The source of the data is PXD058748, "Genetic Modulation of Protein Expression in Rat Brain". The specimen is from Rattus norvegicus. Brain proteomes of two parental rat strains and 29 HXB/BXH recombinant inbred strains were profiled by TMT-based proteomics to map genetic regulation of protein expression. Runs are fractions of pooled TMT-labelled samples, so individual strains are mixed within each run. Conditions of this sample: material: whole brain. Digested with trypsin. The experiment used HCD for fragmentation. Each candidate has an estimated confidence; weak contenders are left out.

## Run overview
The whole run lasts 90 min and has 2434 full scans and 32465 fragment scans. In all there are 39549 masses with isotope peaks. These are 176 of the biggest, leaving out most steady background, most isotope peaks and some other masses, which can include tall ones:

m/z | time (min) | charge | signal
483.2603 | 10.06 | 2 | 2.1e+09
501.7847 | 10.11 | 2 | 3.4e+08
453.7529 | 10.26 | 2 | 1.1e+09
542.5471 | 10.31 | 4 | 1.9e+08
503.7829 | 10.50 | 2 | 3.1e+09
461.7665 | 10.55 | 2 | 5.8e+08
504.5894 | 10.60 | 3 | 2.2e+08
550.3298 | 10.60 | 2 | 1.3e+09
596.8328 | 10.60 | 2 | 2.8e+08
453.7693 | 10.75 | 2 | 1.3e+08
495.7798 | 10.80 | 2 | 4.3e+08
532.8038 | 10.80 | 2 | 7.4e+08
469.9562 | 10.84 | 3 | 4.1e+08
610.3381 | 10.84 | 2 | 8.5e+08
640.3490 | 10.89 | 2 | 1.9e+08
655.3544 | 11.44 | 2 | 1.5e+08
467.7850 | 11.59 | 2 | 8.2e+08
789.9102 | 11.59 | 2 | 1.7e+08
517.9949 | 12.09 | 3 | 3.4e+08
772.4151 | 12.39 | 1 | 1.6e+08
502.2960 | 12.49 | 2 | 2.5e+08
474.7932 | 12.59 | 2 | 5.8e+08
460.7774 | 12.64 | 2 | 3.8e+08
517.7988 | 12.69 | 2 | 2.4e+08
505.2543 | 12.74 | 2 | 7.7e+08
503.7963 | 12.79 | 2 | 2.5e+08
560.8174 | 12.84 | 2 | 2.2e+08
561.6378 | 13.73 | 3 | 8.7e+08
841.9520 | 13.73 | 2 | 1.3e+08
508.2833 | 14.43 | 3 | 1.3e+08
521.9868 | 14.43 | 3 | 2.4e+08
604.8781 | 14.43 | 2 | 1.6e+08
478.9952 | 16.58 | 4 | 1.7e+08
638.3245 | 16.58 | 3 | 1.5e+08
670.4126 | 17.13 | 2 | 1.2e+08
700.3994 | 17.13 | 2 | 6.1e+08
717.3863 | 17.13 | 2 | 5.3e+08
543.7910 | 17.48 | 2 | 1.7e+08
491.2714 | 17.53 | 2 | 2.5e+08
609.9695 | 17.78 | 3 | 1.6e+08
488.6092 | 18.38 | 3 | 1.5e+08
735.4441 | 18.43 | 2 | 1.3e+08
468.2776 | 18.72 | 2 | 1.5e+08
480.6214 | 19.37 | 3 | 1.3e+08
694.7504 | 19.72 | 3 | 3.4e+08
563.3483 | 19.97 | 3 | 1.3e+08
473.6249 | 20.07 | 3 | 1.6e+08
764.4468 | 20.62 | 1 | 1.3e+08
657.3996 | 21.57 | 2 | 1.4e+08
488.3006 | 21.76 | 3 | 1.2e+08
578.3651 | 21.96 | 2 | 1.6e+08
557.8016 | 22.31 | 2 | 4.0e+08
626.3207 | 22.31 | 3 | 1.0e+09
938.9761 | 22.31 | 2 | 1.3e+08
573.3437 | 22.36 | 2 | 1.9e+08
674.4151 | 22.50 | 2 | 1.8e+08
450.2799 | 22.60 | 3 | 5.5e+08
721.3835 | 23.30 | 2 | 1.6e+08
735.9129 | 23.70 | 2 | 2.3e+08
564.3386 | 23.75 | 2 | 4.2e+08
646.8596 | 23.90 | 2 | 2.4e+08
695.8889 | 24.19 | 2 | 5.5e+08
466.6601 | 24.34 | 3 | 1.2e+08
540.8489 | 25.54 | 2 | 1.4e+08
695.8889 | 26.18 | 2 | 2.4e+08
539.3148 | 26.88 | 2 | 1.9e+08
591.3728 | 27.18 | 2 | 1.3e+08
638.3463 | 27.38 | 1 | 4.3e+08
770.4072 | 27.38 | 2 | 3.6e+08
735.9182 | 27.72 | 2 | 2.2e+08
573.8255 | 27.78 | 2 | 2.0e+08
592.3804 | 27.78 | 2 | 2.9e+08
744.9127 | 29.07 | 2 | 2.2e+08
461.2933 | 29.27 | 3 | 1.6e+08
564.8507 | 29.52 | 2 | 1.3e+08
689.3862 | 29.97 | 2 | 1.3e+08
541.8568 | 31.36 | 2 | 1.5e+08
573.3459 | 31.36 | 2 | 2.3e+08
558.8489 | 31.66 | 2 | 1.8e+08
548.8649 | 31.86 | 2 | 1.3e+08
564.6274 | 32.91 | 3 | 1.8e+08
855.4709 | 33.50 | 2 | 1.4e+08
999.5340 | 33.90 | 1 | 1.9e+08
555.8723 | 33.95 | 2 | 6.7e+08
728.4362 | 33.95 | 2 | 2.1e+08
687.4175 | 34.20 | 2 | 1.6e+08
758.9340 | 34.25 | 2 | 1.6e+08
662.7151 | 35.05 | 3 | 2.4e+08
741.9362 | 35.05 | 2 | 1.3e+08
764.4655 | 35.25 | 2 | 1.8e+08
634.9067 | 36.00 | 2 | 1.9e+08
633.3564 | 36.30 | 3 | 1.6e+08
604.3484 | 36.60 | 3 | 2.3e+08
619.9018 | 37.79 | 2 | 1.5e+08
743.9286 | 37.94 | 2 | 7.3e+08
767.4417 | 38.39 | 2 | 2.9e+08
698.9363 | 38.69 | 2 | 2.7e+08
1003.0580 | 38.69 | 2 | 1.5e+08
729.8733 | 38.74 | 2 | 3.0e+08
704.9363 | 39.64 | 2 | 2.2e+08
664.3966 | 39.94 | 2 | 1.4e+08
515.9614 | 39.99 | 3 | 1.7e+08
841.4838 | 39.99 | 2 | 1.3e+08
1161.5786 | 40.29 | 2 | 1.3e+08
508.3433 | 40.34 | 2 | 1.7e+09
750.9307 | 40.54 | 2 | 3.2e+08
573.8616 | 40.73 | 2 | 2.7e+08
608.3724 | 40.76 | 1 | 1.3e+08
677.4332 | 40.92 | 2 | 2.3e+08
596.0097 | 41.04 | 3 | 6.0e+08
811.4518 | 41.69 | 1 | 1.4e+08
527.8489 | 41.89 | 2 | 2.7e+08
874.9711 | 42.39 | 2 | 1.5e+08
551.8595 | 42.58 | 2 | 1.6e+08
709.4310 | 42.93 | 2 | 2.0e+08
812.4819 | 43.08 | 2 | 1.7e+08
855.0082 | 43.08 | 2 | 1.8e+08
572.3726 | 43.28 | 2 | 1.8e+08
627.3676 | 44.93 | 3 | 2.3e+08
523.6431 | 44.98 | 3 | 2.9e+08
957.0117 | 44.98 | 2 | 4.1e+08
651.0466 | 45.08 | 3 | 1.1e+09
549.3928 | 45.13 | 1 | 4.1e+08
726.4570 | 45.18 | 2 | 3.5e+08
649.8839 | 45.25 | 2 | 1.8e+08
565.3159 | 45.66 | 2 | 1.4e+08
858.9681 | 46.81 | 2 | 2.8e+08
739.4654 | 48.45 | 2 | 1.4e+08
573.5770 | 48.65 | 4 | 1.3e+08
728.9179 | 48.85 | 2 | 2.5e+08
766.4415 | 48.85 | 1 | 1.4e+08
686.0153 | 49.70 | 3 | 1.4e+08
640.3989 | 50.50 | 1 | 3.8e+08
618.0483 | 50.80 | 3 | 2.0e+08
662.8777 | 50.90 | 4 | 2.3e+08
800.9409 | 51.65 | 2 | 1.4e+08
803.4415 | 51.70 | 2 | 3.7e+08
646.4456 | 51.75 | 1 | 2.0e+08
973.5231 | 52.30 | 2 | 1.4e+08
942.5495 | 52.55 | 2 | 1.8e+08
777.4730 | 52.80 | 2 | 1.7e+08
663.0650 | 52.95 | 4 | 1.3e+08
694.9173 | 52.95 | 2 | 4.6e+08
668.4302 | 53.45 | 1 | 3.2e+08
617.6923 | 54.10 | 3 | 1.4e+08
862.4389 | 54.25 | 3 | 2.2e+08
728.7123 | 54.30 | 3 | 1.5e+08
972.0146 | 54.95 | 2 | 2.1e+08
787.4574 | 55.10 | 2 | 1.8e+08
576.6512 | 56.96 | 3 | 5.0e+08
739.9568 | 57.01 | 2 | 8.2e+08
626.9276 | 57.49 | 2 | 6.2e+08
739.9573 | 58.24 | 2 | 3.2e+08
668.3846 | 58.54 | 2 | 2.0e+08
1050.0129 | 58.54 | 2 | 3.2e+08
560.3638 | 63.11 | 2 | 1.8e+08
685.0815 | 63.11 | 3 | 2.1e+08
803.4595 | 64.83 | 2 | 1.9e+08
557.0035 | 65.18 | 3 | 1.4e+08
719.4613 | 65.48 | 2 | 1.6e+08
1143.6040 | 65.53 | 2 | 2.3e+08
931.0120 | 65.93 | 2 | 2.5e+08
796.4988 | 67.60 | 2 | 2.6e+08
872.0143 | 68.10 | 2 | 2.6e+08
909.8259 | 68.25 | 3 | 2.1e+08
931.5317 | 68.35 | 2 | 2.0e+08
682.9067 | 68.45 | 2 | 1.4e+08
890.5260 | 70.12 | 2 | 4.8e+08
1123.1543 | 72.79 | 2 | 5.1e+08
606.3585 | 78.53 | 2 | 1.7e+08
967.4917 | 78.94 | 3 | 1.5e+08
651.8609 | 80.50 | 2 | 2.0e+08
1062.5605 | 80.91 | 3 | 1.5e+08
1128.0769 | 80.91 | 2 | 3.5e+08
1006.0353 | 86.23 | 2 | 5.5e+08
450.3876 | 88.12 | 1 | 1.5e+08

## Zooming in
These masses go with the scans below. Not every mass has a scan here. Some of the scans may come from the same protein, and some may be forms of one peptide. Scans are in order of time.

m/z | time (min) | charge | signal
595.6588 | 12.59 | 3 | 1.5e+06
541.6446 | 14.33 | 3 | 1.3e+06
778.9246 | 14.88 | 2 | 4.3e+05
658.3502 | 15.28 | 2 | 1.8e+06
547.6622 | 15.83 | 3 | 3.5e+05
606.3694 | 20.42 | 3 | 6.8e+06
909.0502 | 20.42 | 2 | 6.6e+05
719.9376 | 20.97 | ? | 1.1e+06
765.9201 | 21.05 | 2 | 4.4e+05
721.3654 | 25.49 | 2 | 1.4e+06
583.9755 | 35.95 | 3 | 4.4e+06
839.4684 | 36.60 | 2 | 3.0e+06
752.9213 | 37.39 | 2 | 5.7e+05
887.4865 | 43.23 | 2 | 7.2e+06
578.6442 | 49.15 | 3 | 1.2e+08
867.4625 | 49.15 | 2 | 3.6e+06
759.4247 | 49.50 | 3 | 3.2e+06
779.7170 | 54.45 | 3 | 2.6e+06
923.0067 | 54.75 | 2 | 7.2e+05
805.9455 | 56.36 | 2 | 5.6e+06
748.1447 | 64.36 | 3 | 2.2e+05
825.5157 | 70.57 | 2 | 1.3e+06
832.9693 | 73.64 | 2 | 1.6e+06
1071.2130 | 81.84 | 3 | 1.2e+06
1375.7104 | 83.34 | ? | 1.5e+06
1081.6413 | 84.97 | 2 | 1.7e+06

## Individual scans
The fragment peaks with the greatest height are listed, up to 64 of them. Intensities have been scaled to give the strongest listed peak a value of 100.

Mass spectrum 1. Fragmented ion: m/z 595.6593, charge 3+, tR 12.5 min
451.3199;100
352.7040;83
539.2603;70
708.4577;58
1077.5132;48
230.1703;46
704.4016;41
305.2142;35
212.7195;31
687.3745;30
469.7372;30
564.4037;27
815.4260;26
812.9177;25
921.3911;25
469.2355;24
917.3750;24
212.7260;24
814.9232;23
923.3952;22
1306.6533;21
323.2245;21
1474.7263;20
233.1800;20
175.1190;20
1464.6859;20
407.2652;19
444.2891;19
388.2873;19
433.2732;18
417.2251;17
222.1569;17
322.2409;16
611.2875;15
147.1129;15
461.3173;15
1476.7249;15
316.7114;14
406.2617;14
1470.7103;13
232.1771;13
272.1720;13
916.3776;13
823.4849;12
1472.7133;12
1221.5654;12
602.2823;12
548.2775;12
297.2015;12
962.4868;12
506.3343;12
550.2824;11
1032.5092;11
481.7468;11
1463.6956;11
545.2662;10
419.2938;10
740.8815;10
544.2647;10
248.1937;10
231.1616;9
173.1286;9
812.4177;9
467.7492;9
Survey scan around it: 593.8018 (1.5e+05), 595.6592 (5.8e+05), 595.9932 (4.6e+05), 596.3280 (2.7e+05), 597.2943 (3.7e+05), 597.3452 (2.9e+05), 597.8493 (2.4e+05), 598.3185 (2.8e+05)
Top hit: [TMTpro]-RQDEEDGSLK[TMTpro] 99%
Source protein: FRY like transcription coactivator (Fryl, D3ZQY4)
What each peak is: y1+ 451.3199 | y2+ 564.4037 | y4+ 708.4577 | y5+ 823.4849 | b1+ 461.3173 | b1++ 231.1616 | b3+ 704.4016 | b3++ 352.7040 | b4++ 417.2251 | b5+ 962.4868 | b5++ 481.7468 | b6+ 1077.5132 | b6++ 539.2603 | b8+ 1221.5654 | b8++ 611.2875 | y9-H2O+ 1306.6533 | b3-NH3+ 687.3745 | b4-H2O+ 815.4260 | b8-H2O++ 602.2823 | tag ion 305.2142

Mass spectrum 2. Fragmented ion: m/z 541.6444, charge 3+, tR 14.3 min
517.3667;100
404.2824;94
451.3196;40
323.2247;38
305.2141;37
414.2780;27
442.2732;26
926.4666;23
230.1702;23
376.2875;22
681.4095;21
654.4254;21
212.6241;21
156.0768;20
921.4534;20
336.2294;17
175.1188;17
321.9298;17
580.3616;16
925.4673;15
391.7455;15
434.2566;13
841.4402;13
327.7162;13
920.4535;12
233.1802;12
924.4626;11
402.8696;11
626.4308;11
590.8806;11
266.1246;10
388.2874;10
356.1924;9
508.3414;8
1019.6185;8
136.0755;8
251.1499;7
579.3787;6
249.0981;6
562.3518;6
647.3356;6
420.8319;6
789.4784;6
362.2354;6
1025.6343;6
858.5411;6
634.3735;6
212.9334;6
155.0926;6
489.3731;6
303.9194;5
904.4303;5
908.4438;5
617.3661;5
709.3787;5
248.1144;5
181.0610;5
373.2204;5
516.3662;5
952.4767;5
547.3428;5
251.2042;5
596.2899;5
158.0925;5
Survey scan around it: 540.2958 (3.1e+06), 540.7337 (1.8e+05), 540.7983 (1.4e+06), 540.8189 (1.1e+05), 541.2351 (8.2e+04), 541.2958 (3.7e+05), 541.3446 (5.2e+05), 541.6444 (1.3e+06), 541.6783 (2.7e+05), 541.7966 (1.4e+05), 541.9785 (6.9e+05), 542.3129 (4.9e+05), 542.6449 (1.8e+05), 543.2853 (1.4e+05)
Top hit: [TMTpro]-VIHQC[Carbamidomethyl]TEK[TMTpro] 99%
Source protein: Cytochrome P450 4X1 (Cyp4x1, Q8K4D6)
What each peak is: y1+ 451.3196 | y2+ 580.3616 | y3+ 681.4095 | y4+ 841.4402 | b1+ 404.2824 | b2+ 517.3667 | b3+ 654.4254 | b3++ 327.7162 | b4++ 391.7455 | y2-H2O+ 562.3518 | y5-NH3+ 952.4767 | a1+ 376.2875 | a2+ 489.3731 | a3+ 626.4308 | int(IH) 251.1499 | int(HQ) 266.1246 | tag ion 305.2141

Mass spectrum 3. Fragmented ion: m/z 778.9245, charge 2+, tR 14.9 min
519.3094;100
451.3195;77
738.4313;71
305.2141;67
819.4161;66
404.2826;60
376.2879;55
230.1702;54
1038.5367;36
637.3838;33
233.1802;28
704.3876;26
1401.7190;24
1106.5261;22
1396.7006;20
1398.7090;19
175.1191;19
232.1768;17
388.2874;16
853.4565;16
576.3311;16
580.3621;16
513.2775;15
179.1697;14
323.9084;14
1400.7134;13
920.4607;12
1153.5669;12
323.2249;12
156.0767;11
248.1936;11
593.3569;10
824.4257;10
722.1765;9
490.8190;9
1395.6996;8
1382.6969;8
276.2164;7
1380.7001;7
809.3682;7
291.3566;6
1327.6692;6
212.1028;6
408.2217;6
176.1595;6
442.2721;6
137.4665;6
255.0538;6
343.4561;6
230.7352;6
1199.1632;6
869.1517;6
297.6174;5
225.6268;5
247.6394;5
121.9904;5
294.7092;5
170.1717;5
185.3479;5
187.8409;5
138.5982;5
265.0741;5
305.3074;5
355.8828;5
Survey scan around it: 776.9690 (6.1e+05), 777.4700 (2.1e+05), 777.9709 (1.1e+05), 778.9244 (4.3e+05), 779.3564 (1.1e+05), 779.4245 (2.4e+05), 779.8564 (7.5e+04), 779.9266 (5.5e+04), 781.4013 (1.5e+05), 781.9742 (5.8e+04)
Top hit: [TMTpro]-VDGQDTGEK[TMTpro] 99%
Source protein: leucine--tRNA ligase (Lars2, A0A8I5ZU78)
What each peak is: y1+ 451.3195 | y2+ 580.3621 | y3+ 637.3838 | y4+ 738.4313 | y5+ 853.4565 | y7+ 1038.5367 | y8+ 1153.5669 | b1+ 404.2826 | b2+ 519.3094 | b3+ 576.3311 | b4+ 704.3876 | b5+ 819.4161 | b6+ 920.4607 | b8+ 1106.5261 | a1+ 376.2879 | tag ion 305.2141

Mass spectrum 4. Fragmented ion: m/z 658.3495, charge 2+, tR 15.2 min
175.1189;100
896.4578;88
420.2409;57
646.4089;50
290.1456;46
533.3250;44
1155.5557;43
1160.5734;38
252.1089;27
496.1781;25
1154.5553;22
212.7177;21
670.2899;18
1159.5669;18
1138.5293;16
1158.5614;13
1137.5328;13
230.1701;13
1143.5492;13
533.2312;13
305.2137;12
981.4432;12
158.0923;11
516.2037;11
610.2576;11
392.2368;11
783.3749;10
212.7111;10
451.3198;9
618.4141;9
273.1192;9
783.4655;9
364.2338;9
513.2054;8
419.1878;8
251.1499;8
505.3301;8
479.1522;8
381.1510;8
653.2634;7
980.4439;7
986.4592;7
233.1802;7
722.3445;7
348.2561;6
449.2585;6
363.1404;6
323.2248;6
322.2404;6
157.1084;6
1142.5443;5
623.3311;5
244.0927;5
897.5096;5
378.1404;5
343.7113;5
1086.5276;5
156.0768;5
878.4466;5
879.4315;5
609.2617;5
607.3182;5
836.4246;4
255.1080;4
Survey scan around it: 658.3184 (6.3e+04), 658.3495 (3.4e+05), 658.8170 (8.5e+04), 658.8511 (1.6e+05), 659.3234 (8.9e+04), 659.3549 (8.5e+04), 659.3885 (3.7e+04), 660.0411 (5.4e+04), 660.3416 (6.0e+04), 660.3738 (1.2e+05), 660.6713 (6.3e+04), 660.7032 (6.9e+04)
Top hit: [TMTpro]-DLLHNEDR 99%
Source protein: Cleavage and polyadenylation specificity factor subunit 7 (Cpsf7, Q5XI29)
What each peak is: y1+ 175.1189 | y2+ 290.1456 | y3+ 419.1878 | y4+ 533.2312 | y5+ 670.2899 | y6+ 783.3749 | y7+ 896.4578 | b1+ 420.2409 | b2+ 533.3250 | b3+ 646.4089 | b4+ 783.4655 | b4++ 392.2368 | b5+ 897.5096 | b5++ 449.2585 | y1-H2O+ 157.1084 | y1-NH3+ 158.0923 | y2-NH3+ 273.1192 | y4-NH3+ 516.2037 | y5-NH3+ 653.2634 | y7-H2O+ 878.4466 | y7-NH3+ 879.4315 | a2+ 505.3301 | a3+ 618.4141 | int(NE) 244.0927 | int(LH) 251.1499 | int(HN) 252.1089 | int(HNE-H2O) 363.1404 | int(LLH) 364.2338 | int(HNE) 381.1510 | int(HNED) 496.1781 | tag ion 305.2137

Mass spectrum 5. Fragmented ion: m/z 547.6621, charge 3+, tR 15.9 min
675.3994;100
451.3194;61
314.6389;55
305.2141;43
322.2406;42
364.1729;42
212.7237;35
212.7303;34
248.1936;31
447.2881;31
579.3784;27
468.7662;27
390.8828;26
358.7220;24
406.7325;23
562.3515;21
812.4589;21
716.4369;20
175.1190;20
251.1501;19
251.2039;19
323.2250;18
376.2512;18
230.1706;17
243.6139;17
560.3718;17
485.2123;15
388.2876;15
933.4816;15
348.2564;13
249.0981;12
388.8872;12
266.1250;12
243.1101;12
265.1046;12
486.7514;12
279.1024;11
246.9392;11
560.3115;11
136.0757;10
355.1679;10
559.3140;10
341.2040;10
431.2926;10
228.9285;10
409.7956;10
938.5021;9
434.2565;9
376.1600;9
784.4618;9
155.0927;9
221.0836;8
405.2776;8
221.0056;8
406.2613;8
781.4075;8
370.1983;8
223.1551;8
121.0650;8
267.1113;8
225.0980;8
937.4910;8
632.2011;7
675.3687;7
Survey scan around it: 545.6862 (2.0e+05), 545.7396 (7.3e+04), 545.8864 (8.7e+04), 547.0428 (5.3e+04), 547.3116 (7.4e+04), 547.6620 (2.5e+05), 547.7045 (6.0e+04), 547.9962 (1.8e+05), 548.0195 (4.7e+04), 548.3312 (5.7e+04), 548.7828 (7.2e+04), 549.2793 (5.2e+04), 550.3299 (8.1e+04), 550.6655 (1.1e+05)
Top hit: [TMTpro]-AAIDHLHQK[TMTpro] 99%
Source protein: Transmembrane and coiled-coil domain family 2 (Tmcc2, D3ZE26)
What each peak is: y1+ 451.3194 | y2+ 579.3784 | y3+ 716.4369 | y3++ 358.7220 | b1+ 376.2512 | b2+ 447.2881 | b3+ 560.3718 | b4+ 675.3994 | b5+ 812.4589 | b5++ 406.7325 | y2-NH3+ 562.3515 | a1+ 348.2564 | a5+ 784.4618 | tag ion 305.2141

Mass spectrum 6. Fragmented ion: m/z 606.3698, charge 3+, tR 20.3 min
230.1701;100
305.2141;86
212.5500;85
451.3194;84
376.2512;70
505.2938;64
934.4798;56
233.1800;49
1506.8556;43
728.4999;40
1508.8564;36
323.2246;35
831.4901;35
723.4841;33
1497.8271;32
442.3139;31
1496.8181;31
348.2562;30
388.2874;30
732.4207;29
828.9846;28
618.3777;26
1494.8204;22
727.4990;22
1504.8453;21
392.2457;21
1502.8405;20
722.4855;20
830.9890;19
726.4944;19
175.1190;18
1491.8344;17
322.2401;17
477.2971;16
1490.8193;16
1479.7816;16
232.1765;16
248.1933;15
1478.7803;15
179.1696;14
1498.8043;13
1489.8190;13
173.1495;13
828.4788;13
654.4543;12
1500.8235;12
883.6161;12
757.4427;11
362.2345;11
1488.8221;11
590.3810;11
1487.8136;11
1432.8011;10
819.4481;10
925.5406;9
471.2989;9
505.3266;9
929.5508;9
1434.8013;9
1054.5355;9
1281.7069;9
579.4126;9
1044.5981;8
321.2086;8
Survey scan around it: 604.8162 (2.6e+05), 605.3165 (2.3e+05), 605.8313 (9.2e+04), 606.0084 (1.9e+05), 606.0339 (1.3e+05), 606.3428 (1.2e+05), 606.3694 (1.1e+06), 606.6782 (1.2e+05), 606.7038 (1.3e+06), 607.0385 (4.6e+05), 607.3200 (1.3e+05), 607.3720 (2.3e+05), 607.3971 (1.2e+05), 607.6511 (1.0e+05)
Top hit: [TMTpro]-AELNSDK[TMTpro]K[TMTpro] 99%
Source protein: AP-1 complex subunit beta-1 (Ap1b1, P52303)
What each peak is: y1+ 451.3194 | y2+ 883.6161 | y2++ 442.3139 | b1+ 376.2512 | b2+ 505.2938 | b3+ 618.3777 | b4+ 732.4207 | b5+ 819.4481 | b6+ 934.4798 | a1+ 348.2562 | a2+ 477.2971 | a3+ 590.3810 | tag ion 305.2141

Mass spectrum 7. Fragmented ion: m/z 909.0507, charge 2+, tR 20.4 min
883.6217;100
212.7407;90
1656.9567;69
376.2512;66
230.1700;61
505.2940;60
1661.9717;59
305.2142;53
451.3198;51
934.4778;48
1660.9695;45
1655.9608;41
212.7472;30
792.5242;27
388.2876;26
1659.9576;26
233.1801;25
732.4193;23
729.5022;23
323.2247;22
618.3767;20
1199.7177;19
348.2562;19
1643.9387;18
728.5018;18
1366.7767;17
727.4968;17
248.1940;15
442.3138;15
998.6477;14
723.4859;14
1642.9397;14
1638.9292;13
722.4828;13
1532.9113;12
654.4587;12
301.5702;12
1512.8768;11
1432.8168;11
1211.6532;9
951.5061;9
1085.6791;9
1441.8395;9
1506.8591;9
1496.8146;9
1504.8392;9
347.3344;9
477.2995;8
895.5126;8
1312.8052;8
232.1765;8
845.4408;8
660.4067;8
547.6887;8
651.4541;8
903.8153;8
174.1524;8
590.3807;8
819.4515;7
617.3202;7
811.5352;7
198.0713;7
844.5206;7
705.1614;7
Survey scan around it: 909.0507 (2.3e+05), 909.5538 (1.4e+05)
Same neutral mass as scan 6, in a different charge state and at about the same time. Recurring here: that scan's b1+, b2+, b3+, b4+, b5+, b6+, y1+ and y2+.
Top hit: [TMTpro]-AELNSDK[TMTpro]K[TMTpro] 99%
Source protein: AP-1 complex subunit beta-1 (Ap1b1, P52303)
What each peak is: y1+ 451.3198 | y2+ 883.6217 | y3+ 998.6477 | y4+ 1085.6791 | y5+ 1199.7177 | y6+ 1312.8052 | y7+ 1441.8395 | b1+ 376.2512 | b2+ 505.2940 | b3+ 618.3767 | b4+ 732.4193 | b5+ 819.4515 | b6+ 934.4778 | b7+ 1366.7767 | a1+ 348.2562 | a2+ 477.2995 | a3+ 590.3807 | tag ion 305.2142

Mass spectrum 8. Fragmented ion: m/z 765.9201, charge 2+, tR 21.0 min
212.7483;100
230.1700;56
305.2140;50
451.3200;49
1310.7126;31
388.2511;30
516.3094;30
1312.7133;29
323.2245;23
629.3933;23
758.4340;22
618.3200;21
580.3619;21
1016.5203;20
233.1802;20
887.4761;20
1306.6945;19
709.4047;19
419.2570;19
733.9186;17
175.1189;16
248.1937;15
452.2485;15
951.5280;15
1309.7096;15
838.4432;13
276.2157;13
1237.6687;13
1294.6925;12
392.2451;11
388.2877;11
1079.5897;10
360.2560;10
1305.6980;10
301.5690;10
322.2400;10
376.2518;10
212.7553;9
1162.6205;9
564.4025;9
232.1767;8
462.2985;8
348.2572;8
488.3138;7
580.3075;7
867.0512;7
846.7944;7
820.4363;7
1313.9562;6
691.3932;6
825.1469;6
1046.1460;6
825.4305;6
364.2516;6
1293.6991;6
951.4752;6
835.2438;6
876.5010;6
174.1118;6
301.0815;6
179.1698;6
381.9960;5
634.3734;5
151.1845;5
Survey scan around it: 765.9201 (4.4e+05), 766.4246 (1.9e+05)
Top hit: [TMTpro]-M[Oxidation]QLEEEK[TMTpro] 99%
Source protein: Myocardin related transcription factor B (Mrtfb, A0A8I6GJE3)
What each peak is: y1+ 451.3200 | y2+ 580.3619 | y3+ 709.4047 | y4+ 838.4432 | y5+ 951.5280 | y6+ 1079.5897 | b1+ 452.2485 | b2+ 580.3075 | b5+ 951.4752 | y3-H2O+ 691.3932 | y4-H2O+ 820.4363 | b2-CH4SO+ 516.3094 | b3-CH4SO+ 629.3933 | b4-CH4SO+ 758.4340 | b5-CH4SO+ 887.4761 | b6-CH4SO+ 1016.5203 | precursor-CH4SO++ 733.9186 | tag ion 305.2140

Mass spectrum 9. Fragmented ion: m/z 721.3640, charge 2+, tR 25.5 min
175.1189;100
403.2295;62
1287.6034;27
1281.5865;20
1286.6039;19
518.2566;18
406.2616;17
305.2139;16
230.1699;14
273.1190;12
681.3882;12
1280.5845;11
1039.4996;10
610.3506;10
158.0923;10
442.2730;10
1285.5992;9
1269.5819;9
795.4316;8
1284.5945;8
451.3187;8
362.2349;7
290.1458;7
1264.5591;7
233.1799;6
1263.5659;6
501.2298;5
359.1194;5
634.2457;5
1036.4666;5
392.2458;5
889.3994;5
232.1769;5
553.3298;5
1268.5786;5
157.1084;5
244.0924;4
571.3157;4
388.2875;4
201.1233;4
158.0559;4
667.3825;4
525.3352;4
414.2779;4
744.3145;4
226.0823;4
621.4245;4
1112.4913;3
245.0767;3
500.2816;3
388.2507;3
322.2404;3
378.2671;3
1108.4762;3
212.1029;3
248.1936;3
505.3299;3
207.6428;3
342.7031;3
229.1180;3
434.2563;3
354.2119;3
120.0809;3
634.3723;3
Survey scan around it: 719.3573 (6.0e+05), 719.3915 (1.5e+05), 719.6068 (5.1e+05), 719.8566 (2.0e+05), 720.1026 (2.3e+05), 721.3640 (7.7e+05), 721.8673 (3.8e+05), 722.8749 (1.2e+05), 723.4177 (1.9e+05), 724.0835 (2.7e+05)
Top hit: [TMTpro]-TFGANEDIDR 99%
Source protein: FRY like transcription coactivator (Fryl, D3ZQY4)
What each peak is: y1+ 175.1189 | y2+ 290.1458 | y3+ 403.2295 | y4+ 518.2566 | y8+ 889.3994 | y9+ 1036.4666 | b1+ 406.2616 | b2+ 553.3298 | b3+ 610.3506 | b4+ 681.3882 | b5+ 795.4316 | b7+ 1039.4996 | y1-H2O+ 157.1084 | y1-NH3+ 158.0923 | y2-NH3+ 273.1190 | y4-NH3+ 501.2298 | y6-NH3+ 744.3145 | a1+ 378.2671 | a2+ 525.3352 | int(DI-CO) 201.1233 | int(NE-H2O) 226.0823 | int(DI) 229.1180 | int(NE) 244.0924 | int(ED) 245.0767 | int(NED) 359.1194 | imm. F 120.0809 | tag ion 305.2139

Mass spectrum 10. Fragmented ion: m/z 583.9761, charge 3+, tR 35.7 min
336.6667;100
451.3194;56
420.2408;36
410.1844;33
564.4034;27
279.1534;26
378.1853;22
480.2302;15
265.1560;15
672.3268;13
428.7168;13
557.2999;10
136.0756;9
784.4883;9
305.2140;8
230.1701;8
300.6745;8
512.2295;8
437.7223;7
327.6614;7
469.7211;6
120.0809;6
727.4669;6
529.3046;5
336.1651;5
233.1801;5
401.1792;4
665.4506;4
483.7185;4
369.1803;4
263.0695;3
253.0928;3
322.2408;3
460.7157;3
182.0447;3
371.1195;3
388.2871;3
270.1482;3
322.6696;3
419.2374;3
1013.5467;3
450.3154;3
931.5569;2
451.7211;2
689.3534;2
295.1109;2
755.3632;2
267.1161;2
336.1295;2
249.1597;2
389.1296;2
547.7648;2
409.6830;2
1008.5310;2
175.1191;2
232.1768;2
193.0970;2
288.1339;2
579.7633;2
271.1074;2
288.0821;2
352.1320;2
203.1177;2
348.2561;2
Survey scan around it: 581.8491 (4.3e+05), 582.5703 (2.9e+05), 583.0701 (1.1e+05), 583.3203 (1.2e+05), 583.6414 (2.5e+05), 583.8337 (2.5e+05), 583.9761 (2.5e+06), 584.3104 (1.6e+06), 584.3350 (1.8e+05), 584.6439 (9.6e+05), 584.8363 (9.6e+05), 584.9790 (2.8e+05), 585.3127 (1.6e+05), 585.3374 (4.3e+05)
Top hit: [TMTpro]-DHDM[Oxidation]FGYIK[TMTpro] 99%
Source protein: NADH dehydrogenase [ubiquinone] 1 subunit C2 (Ndufc2, A6I691)
What each peak is: y1+ 451.3194 | y2+ 564.4034 | y3+ 727.4669 | y4+ 784.4883 | y5+ 931.5569 | b1+ 420.2408 | b2+ 557.2999 | b2++ 279.1534 | b3+ 672.3268 | b3++ 336.6667 | b4++ 410.1844 | b5++ 483.7185 | b6++ 512.2295 | b2-H2O++ 270.1482 | b3-H2O++ 327.6614 | b4-CH4SO+ 755.3632 | b4-H2O++ 401.1792 | a2+ 529.3046 | int(HD) 253.0928 | int(DM[Oxidation]) 263.0695 | int(M[Oxidation]F-CO) 267.1161 | int(M[Oxidation]F) 295.1109 | int(M[Oxidation]FG) 352.1320 | imm. F 120.0809 | imm. Y 136.0756 | tag ion 305.2140

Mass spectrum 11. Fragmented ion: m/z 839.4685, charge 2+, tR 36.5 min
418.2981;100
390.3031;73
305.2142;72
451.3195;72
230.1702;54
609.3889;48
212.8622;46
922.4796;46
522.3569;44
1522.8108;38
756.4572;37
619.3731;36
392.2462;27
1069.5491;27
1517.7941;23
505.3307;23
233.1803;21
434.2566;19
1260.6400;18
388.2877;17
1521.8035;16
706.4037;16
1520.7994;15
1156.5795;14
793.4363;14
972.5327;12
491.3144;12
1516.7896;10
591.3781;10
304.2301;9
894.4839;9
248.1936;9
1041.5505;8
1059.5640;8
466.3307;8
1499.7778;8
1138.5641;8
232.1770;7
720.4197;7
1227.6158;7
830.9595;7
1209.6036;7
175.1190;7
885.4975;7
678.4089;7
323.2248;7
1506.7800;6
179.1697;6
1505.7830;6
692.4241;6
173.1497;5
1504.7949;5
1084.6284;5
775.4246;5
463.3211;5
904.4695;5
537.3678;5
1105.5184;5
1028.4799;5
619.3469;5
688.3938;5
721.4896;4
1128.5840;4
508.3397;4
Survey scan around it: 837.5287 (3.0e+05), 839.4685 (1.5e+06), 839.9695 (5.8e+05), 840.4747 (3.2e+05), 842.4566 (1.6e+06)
Top hit: [TMTpro]-ISNSSEFSAK[TMTpro] 99%
Source protein: Pleckstrin and Sec7 domain containing 3 (Psd3, D4A404)
What each peak is: y1+ 451.3195 | y2+ 522.3569 | y3+ 609.3889 | y4+ 756.4572 | y5+ 885.4975 | y6+ 972.5327 | y7+ 1059.5640 | y9+ 1260.6400 | b1+ 418.2981 | b2+ 505.3307 | b3+ 619.3731 | b4+ 706.4037 | b5+ 793.4363 | b6+ 922.4796 | b7+ 1069.5491 | b8+ 1156.5795 | b9+ 1227.6158 | y7-H2O+ 1041.5505 | b4-H2O+ 688.3938 | b5-H2O+ 775.4246 | b6-H2O+ 904.4695 | b8-H2O+ 1138.5641 | b9-H2O+ 1209.6036 | a1+ 390.3031 | a3+ 591.3781 | a4+ 678.4089 | a6+ 894.4839 | a8+ 1128.5840 | precursor-NH3++ 830.9595 | tag ion 305.2142

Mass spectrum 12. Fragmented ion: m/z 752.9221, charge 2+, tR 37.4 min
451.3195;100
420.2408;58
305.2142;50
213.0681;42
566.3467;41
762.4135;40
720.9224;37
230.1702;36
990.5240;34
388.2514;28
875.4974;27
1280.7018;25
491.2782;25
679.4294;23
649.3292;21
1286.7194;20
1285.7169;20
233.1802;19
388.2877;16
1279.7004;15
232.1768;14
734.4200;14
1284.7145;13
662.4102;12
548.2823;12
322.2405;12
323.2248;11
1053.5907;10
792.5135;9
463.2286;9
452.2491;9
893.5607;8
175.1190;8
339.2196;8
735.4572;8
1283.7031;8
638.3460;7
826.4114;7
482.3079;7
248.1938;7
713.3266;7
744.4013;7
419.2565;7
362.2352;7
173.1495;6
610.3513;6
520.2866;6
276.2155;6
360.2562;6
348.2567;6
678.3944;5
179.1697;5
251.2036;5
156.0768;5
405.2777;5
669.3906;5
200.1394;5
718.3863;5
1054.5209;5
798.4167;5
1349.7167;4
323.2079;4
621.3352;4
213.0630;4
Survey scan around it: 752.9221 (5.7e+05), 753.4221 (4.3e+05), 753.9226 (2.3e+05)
Top hit: [TMTpro]-M[Oxidation]C[Carbamidomethyl]TLIDK[TMTpro] 99%
Source protein: Coatomer subunit alpha (Copa, G3V6T1)
What each peak is: y1+ 451.3195 | y2+ 566.3467 | y3+ 679.4294 | y4+ 792.5135 | y5+ 893.5607 | y6+ 1053.5907 | b1+ 452.2491 | b3+ 713.3266 | b4+ 826.4114 | b6+ 1054.5209 | y4-NH3++ 388.2514 | b2-CH4SO+ 548.2823 | b3-CH4SO+ 649.3292 | b4-CH4SO+ 762.4135 | b5-CH4SO+ 875.4974 | b6-CH4SO+ 990.5240 | a4+ 798.4167 | precursor-CH4SO++ 720.9224 | precursor-NH3++ 744.4013 | tag ion 305.2142

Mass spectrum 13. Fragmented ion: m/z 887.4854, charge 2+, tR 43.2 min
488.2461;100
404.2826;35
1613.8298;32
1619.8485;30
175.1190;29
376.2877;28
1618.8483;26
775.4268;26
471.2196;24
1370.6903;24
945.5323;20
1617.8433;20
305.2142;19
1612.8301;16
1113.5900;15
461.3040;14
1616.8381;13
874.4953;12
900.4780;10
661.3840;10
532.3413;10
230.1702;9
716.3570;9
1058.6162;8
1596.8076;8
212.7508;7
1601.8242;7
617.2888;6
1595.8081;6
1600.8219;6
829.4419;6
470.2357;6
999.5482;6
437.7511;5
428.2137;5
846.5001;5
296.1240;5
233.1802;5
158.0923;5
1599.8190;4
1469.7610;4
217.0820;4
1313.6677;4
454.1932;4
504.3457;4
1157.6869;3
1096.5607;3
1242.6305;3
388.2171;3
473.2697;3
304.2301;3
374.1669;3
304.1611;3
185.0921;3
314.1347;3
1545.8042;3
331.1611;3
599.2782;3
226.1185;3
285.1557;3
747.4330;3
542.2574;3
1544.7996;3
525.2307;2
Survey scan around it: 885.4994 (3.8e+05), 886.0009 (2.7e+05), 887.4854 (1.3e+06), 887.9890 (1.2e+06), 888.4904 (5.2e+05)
Top hit: [TMTpro]-VGAENVAIVEPSER 99%
Source protein: Sulfide:quinone oxidoreductase, mitochondrial (Sqor, A0A9K3Y7D1)
What each peak is: y1+ 175.1190 | y2+ 304.1611 | y4+ 488.2461 | y5+ 617.2888 | y6+ 716.3570 | y7+ 829.4419 | y8+ 900.4780 | y9+ 999.5482 | y10+ 1113.5900 | y11+ 1242.6305 | y12+ 1313.6677 | y13+ 1370.6903 | b1+ 404.2826 | b2+ 461.3040 | b3+ 532.3413 | b4+ 661.3840 | b5+ 775.4268 | b6+ 874.4953 | b7+ 945.5323 | b8+ 1058.6162 | b9+ 1157.6869 | y1-NH3+ 158.0923 | y3-NH3+ 374.1669 | y4-H2O+ 470.2357 | y4-NH3+ 471.2196 | y5-H2O+ 599.2782 | y10-NH3+ 1096.5607 | a1+ 376.2877 | a3+ 504.3457 | a5+ 747.4330 | a6+ 846.5001 | int(PS) 185.0921 | int(SE) 217.0820 | int(NVA) 285.1557 | int(EPS-H2O) 296.1240 | int(EPS) 314.1347 | tag ion 305.2142

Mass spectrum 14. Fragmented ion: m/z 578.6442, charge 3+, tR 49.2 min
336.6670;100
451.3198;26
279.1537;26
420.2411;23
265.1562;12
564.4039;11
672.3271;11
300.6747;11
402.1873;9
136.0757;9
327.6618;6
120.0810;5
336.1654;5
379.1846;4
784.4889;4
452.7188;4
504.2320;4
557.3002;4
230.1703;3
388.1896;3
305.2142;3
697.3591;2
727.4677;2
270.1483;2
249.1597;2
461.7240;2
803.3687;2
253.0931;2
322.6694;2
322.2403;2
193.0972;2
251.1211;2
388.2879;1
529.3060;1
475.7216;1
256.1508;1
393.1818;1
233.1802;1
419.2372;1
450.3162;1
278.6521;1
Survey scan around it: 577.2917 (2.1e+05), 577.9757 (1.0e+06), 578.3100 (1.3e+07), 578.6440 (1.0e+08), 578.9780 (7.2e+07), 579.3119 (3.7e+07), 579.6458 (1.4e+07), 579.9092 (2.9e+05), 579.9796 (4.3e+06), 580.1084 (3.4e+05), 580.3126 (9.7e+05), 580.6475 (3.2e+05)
Compared with scan 10, the neutral mass is about 16.00 Da lighter. Recurring here: that scan's b2+, b2++, b3+, b3++, y1+, y2+, y3+ and y4+. Shifted by that mass, divided by the ion's charge: scan 10's b4++ to 402.1873, b5++ to 475.7216, b6++ to 504.2320.
Top hit: [TMTpro]-DHDMFGYIK[TMTpro] 99%
Source protein: NADH dehydrogenase [ubiquinone] 1 subunit C2 (Ndufc2, A6I691)
What each peak is: y1+ 451.3198 | y2+ 564.4039 | y3+ 727.4677 | y4+ 784.4889 | b1+ 420.2411 | b2+ 557.3002 | b2++ 279.1537 | b3+ 672.3271 | b3++ 336.6670 | b4+ 803.3687 | b4++ 402.1873 | b5++ 475.7216 | b6++ 504.2320 | b2-H2O++ 270.1483 | b3-H2O++ 327.6618 | b4-H2O++ 393.1818 | a2+ 529.3060 | int(HD) 253.0931 | imm. F 120.0810 | imm. Y 136.0757 | tag ion 305.2142

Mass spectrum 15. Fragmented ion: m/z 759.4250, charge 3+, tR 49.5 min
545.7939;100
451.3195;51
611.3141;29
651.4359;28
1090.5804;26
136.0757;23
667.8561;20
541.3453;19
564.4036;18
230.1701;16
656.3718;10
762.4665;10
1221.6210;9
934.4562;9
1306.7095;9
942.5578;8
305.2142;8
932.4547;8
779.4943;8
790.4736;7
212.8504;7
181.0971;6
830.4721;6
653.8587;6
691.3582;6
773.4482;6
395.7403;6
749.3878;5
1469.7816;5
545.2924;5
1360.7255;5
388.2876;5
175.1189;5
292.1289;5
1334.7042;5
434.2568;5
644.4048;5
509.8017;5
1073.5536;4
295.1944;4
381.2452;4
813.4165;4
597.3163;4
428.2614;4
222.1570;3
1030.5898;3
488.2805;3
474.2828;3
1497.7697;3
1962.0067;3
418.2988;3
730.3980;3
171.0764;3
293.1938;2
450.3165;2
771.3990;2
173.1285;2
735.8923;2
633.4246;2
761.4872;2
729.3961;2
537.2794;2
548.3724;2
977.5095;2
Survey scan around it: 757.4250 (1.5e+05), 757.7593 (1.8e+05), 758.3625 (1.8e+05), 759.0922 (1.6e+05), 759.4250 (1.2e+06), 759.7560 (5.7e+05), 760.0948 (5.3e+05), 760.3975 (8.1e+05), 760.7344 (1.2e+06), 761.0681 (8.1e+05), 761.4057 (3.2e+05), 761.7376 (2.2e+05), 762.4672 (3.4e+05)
Top hit: [TMTpro]-RTVEGQDMLYQSLK[TMTpro] 99%
Source protein: AP-1 complex subunit beta-1 (Ap1b1, P52303)
What each peak is: y1+ 451.3195 | y2+ 564.4036 | y3+ 651.4359 | y4+ 779.4943 | y5+ 942.5578 | b4+ 790.4736 | b4++ 395.7403 | b6++ 488.2805 | b7+ 1090.5804 | b7++ 545.7939 | b8+ 1221.6210 | b8++ 611.3141 | b9+ 1334.7042 | b9++ 667.8561 | b10+ 1497.7697 | b10++ 749.3878 | b11++ 813.4165 | y3-H2O+ 633.4246 | y4-H2O+ 761.4872 | y4-NH3+ 762.4665 | y4-H2O++ 381.2452 | b3-NH3+ 644.4048 | b4-NH3+ 773.4482 | b5-NH3+ 830.4721 | b7-NH3+ 1073.5536 | b7-NH3++ 537.2794 | a9+ 1306.7095 | a10+ 1469.7816 | int(YQ) 292.1289 | imm. Y 136.0757 | tag ion 305.2142

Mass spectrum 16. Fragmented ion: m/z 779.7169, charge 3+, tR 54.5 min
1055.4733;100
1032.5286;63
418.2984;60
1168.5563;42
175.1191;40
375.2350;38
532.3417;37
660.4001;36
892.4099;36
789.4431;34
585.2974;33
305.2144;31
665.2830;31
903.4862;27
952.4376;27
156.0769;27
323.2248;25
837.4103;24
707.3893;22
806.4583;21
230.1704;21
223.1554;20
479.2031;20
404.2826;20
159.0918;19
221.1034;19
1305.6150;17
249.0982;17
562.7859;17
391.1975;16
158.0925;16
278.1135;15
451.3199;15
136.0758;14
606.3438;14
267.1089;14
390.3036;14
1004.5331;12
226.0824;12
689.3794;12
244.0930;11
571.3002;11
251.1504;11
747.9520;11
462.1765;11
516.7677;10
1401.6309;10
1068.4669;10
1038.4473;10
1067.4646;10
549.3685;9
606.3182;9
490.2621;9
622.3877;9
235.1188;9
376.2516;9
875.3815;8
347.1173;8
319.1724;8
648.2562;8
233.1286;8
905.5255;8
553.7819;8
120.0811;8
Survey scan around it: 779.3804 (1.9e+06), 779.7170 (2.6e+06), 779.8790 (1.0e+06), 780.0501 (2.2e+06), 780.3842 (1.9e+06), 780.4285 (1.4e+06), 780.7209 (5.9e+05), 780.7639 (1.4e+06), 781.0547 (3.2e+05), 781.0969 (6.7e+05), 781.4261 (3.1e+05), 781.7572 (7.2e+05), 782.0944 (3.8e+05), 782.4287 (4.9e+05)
Top hit: [TMTpro]-LNQENEHIYNLWC[Carbamidomethyl]SGR 99%
Source protein: PAT complex subunit CCDC47 (Ccdc47, Q5U2X6)
What each peak is: y1+ 175.1191 | y3+ 319.1724 | y4+ 479.2031 | y5+ 665.2830 | y7+ 892.4099 | y8+ 1055.4733 | y9+ 1168.5563 | y10+ 1305.6150 | b1+ 418.2984 | b2+ 532.3417 | b3+ 660.4001 | b4+ 789.4431 | b5+ 903.4862 | b6+ 1032.5286 | b7++ 585.2974 | y1-NH3+ 158.0925 | y4-NH3+ 462.1765 | y5-NH3+ 648.2562 | y7-NH3+ 875.3815 | y8-NH3+ 1038.4473 | a1+ 390.3036 | a6+ 1004.5331 | int(HI-CO) 223.1554 | int(EN-H2O) 226.0824 | int(EN) 244.0930 | int(EH-H2O) 249.0982 | int(HI) 251.1504 | int(EH) 267.1089 | int(YN) 278.1135 | int(WC[Carbamidomethyl]) 347.1173 | int(IYN) 391.1975 | imm. Y 136.0758 | imm. W 159.0918 | tag ion 305.2144

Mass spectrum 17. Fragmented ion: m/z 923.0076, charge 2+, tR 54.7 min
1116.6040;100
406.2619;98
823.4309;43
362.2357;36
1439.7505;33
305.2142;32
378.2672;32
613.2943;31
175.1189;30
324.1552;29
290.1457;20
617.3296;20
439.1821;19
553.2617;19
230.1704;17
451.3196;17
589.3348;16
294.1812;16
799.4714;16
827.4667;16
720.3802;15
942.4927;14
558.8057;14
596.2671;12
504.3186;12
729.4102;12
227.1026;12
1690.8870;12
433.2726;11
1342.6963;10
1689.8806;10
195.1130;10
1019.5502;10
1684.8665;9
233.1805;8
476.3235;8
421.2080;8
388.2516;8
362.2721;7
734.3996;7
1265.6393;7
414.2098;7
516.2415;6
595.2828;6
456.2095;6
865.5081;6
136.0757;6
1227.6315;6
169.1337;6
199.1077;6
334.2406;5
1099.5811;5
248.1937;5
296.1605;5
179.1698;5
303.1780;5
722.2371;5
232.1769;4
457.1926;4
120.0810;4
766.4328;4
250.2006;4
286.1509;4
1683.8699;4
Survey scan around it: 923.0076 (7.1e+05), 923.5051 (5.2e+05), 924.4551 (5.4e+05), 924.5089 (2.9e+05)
Top hit: [TMTpro]-TPPEPPVPLPPEDR 99%
Source protein: protein-tyrosine-phosphatase (Ptpn5, A0A0G2QC31)
What each peak is: y1+ 175.1189 | y2+ 290.1457 | y4+ 516.2415 | y5+ 613.2943 | y7+ 823.4309 | y9+ 1019.5502 | y10+ 1116.6040 | y10++ 558.8057 | y12+ 1342.6963 | y13+ 1439.7505 | y13++ 720.3802 | b1+ 406.2619 | b4+ 729.4102 | y5-H2O+ 595.2828 | y5-NH3+ 596.2671 | y10-NH3+ 1099.5811 | y11-H2O+ 1227.6315 | a1+ 378.2672 | int(PP) 195.1130 | int(PE-CO) 199.1077 | int(PE) 227.1026 | int(PPV) 294.1812 | int(PPE) 324.1552 | int(PPEP) 421.2080 | int(PPED) 439.1821 | int(PPVPL) 504.3186 | int(PPEPPV) 617.3296 | tag ion 305.2142

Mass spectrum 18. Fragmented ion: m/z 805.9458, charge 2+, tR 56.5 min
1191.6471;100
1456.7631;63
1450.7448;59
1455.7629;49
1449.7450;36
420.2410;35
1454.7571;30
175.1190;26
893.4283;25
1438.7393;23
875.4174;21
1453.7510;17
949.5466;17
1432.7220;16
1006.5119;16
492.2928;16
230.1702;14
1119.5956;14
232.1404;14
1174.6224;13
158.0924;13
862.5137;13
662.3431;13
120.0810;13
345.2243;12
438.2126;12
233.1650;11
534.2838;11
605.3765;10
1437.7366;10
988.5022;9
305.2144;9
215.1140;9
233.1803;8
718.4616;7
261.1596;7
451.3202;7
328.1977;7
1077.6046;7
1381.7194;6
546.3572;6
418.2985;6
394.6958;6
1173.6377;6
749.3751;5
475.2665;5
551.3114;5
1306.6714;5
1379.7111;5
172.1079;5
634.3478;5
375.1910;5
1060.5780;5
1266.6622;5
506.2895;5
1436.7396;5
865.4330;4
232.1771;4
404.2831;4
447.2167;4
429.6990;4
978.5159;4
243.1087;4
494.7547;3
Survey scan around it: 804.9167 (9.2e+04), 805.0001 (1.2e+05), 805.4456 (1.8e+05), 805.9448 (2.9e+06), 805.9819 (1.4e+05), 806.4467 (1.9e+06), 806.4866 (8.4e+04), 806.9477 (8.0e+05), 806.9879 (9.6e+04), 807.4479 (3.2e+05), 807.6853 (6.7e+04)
Top hit: [TMTpro]-DNQSGSLLFIGR 99%
Source protein: Serpin H1 (Serpinh1, P29457)
What each peak is: y1+ 175.1190 | y2+ 232.1404 | y3+ 345.2243 | y4+ 492.2928 | y5+ 605.3765 | y6+ 718.4616 | y8+ 862.5137 | y9+ 949.5466 | y10+ 1077.6046 | y11+ 1191.6471 | b1+ 420.2410 | b2+ 534.2838 | b3+ 662.3431 | b4+ 749.3751 | b6+ 893.4283 | b7+ 1006.5119 | b8+ 1119.5956 | b9+ 1266.6622 | y1-NH3+ 158.0924 | y2-NH3+ 215.1140 | y3-NH3+ 328.1977 | y4-NH3+ 475.2665 | y10-NH3+ 1060.5780 | y11-H2O+ 1173.6377 | y11-NH3+ 1174.6224 | b6-H2O+ 875.4174 | b7-H2O+ 988.5022 | a2+ 506.2895 | a3+ 634.3478 | a6+ 865.4330 | a7+ 978.5159 | int(LF-CO) 233.1650 | int(NQ) 243.1087 | int(LF) 261.1596 | imm. F 120.0810 | tag ion 305.2144

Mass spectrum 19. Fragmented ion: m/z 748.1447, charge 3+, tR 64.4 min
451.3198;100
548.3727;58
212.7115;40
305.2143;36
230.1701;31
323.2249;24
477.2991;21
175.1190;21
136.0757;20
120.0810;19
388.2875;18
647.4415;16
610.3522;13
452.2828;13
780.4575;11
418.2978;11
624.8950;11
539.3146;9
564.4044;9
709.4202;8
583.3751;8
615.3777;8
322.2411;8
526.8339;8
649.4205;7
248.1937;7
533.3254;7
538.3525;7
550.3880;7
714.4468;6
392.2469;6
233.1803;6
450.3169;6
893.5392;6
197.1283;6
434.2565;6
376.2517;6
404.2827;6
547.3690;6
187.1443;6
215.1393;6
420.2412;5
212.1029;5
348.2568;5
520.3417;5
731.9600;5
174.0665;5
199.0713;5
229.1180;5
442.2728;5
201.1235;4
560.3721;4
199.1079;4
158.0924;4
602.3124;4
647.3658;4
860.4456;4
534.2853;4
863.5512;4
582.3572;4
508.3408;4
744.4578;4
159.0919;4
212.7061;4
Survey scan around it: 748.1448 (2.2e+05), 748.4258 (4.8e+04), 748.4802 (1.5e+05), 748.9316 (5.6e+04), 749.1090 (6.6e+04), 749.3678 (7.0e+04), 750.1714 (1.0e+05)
Top hit: [TMTpro]-TK[TMTpro]DVLTITLTPK[TMTpro] 99%
Source protein: Ig gamma-2A chain C region (Igg-2a, P20760)
What each peak is: y1+ 451.3198 | y2+ 548.3727 | y3+ 649.4205 | y5+ 863.5512 | b3++ 477.2991 | b4++ 526.8339 | b5++ 583.3751 | b6-H2O++ 624.8950 | b8-H2O++ 731.9600 | tag ion 305.2143

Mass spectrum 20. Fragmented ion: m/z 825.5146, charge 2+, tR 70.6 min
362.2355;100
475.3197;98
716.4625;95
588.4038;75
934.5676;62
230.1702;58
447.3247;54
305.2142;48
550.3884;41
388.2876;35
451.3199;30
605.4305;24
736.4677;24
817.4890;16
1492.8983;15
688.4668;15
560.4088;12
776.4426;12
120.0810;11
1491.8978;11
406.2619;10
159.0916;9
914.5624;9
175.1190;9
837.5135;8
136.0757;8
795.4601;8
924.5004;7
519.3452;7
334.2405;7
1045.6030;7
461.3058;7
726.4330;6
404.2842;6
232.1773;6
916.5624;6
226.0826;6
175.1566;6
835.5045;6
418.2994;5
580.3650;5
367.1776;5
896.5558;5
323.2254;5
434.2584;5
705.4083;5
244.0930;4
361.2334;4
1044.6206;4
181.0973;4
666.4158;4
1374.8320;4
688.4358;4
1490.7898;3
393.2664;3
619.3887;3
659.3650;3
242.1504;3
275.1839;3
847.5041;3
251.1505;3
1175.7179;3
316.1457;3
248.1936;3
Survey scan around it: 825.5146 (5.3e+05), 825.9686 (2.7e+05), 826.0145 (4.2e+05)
Top hit: [TMTpro]-GILQPTWK[TMTpro]V 99%
Source protein: Phosphatidate cytidylyltransferase 1 (Cds1, O35052)
What each peak is: y2+ 550.3884 | y3+ 736.4677 | y4+ 837.5135 | y5+ 934.5676 | y7+ 1175.7179 | b1+ 362.2355 | b2+ 475.3197 | b3+ 588.4038 | b4+ 716.4625 | b6+ 914.5624 | y5-H2O+ 916.5624 | y6-H2O+ 1044.6206 | y6-NH3+ 1045.6030 | b6-H2O+ 896.5558 | a1+ 334.2405 | a2+ 447.3247 | a3+ 560.4088 | a4+ 688.4668 | int(LQ) 242.1504 | int(WK[TMTpro]) 619.3887 | int(PTWK[TMTpro]) 817.4890 | imm. W 159.0916 | tag ion 305.2142

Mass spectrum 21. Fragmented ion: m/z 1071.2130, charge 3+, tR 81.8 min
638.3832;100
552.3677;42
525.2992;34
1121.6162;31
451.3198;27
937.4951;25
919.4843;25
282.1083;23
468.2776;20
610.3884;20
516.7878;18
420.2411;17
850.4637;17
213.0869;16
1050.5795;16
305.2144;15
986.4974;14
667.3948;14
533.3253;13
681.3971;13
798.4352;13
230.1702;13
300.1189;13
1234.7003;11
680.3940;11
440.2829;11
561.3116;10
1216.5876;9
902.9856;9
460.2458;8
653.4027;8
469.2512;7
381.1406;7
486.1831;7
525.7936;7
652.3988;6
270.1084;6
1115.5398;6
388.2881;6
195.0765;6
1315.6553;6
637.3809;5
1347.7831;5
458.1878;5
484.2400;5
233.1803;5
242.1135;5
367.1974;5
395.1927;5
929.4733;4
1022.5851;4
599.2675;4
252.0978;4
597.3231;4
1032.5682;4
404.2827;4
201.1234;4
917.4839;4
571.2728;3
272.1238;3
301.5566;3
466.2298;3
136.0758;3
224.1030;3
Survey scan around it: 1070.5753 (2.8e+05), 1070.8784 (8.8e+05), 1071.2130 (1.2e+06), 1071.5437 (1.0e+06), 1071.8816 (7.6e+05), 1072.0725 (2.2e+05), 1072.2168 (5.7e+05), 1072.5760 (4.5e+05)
Top hit: [TMTpro]-YGLPDSLAILSEM[Oxidation]GEVTEGMMDTK[TMTpro] 90%
Source protein: PAT complex subunit CCDC47 (Ccdc47, Q5U2X6)
What each peak is: y1+ 451.3198 | y2+ 552.3677 | y3+ 667.3948 | y4+ 798.4352 | y5+ 929.4733 | y6+ 986.4974 | y7+ 1115.5398 | y8+ 1216.5876 | y9+ 1315.6553 | b1+ 468.2776 | b2+ 525.2992 | b3+ 638.3832 | b5+ 850.4637 | b6+ 937.4951 | b7+ 1050.5795 | b8+ 1121.6162 | b9+ 1234.7003 | b10+ 1347.7831 | b6-H2O+ 919.4843 | b7-H2O+ 1032.5682 | a1+ 440.2829 | a3+ 610.3884 | a7+ 1022.5851 | int(SL) 201.1234 | int(PD) 213.0869 | int(PDS-H2O) 282.1083 | int(PDS) 300.1189 | int(PDSLA) 484.2400 | int(PDSLAI) 597.3231 | imm. Y 136.0758 | tag ion 305.2144

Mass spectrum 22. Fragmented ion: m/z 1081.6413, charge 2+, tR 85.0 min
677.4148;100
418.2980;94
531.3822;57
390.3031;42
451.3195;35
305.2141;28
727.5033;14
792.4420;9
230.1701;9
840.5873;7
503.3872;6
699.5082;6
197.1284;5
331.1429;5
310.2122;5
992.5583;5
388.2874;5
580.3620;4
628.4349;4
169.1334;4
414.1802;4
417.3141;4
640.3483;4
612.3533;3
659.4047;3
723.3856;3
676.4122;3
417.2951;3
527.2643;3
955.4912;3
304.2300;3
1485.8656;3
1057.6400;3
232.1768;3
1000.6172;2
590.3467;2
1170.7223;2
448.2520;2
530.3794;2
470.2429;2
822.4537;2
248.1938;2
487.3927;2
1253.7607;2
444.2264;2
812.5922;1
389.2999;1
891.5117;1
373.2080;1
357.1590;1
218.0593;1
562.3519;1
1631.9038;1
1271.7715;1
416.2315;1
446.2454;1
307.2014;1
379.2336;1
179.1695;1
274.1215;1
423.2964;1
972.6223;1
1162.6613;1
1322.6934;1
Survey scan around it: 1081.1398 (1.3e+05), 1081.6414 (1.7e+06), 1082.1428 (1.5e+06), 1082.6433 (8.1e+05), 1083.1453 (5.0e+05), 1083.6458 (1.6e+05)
Top hit: [TMTpro]-ILPVLC[Carbamidomethyl]GLTVDPEK[TMTpro] 99%
Source protein: N-terminal kinase-like protein (Scyl1, Q5M9F8)
What each peak is: y1+ 451.3195 | y2+ 580.3620 | y3+ 677.4148 | y4+ 792.4420 | y5+ 891.5117 | y6+ 992.5583 | y8+ 1162.6613 | y9+ 1322.6934 | y12+ 1631.9038 | b1+ 418.2980 | b2+ 531.3822 | b3+ 628.4349 | b4+ 727.5033 | b5+ 840.5873 | b6+ 1000.6172 | b7+ 1057.6400 | b8+ 1170.7223 | b9+ 1271.7715 | b11+ 1485.8656 | y2-H2O+ 562.3519 | y3-H2O+ 659.4047 | b9-H2O+ 1253.7607 | a1+ 390.3031 | a2+ 503.3872 | a4+ 699.5082 | a5+ 812.5922 | a6+ 972.6223 | int(PV-CO) 169.1334 | int(PV) 197.1284 | int(C[Carbamidomethyl]G) 218.0593 | int(LC[Carbamidomethyl]) 274.1215 | int(LPV) 310.2122 | int(LC[Carbamidomethyl]G) 331.1429 | int(LPVL) 423.2964 | int(LC[Carbamidomethyl]GL) 444.2264 | int(PVLC[Carbamidomethyl]) 470.2429 | int(PVLC[Carbamidomethyl]G) 527.2643 | int(PVLC[Carbamidomethyl]GL) 640.3483 | tag ion 305.2141

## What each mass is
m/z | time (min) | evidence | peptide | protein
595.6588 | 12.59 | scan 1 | [TMTpro]-RQDEEDGSLK[TMTpro] | Fryl
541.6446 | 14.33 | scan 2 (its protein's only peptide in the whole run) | [TMTpro]-VIHQC[Carbamidomethyl]TEK[TMTpro] | Cyp4x1 (rests on one peptide)
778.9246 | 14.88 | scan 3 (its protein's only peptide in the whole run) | [TMTpro]-VDGQDTGEK[TMTpro] | Lars2 (rests on one peptide)
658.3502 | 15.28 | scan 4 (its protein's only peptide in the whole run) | [TMTpro]-DLLHNEDR | Cpsf7 (rests on one peptide)
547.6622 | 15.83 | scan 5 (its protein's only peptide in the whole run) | [TMTpro]-AAIDHLHQK[TMTpro] | Tmcc2 (rests on one peptide)
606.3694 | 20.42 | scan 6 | [TMTpro]-AELNSDK[TMTpro]K[TMTpro] | Ap1b1
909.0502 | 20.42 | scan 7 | [TMTpro]-AELNSDK[TMTpro]K[TMTpro] | Ap1b1
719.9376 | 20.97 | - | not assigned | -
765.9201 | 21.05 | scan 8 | [TMTpro]-M[Oxidation]QLEEEK[TMTpro] | Mrtfb
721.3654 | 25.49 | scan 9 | [TMTpro]-TFGANEDIDR | Fryl
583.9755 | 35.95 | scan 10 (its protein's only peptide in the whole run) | [TMTpro]-DHDM[Oxidation]FGYIK[TMTpro] | Ndufc2 (rests on one peptide)
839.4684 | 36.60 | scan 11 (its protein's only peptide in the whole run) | [TMTpro]-ISNSSEFSAK[TMTpro] | Psd3 (rests on one peptide)
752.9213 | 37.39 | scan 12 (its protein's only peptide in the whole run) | [TMTpro]-M[Oxidation]C[Carbamidomethyl]TLIDK[TMTpro] | Copa (rests on one peptide)
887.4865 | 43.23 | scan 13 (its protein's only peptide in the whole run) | [TMTpro]-VGAENVAIVEPSER | Sqor (rests on one peptide)
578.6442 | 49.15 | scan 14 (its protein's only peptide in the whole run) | [TMTpro]-DHDMFGYIK[TMTpro] | Ndufc2 (rests on one peptide)
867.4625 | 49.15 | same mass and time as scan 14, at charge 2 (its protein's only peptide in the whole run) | [TMTpro]-DHDMFGYIK[TMTpro] | Ndufc2 (rests on one peptide)
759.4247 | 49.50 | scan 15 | [TMTpro]-RTVEGQDMLYQSLK[TMTpro] | Ap1b1
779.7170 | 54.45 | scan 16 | [TMTpro]-LNQENEHIYNLWC[Carbamidomethyl]SGR | Ccdc47
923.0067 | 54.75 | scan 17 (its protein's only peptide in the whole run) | [TMTpro]-TPPEPPVPLPPEDR | Ptpn5 (rests on one peptide)
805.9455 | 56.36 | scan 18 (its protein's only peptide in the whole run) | [TMTpro]-DNQSGSLLFIGR | Serpinh1 (rests on one peptide)
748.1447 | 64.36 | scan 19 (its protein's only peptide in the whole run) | [TMTpro]-TK[TMTpro]DVLTITLTPK[TMTpro] | Igg-2a (rests on one peptide)
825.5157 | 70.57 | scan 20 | [TMTpro]-GILQPTWK[TMTpro]V | Cds1
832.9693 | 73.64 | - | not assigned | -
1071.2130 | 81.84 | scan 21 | [TMTpro]-YGLPDSLAILSEM[Oxidation]GEVTEGMMDTK[TMTpro] | Ccdc47
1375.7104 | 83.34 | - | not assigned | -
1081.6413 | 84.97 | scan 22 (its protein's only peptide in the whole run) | [TMTpro]-ILPVLC[Carbamidomethyl]GLTVDPEK[TMTpro] | Scyl1 (rests on one peptide)

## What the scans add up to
- Scans 1 and 9: 2 peptides of FRY like transcription coactivator (Fryl, D3ZQY4). These scans cover residues 1442-1451 and 2917-2926 of its 3118 residues.
- Scans 6, 7 and 15: 2 peptides of AP-1 complex subunit beta-1 (Ap1b1, P52303). These scans cover residues 20-27 and 891-904 of its 949 residues.
- Scans 16 and 21: 2 peptides of PAT complex subunit CCDC47 (Ccdc47, Q5U2X6). These scans cover residues 197-212 and 293-316 of its 483 residues.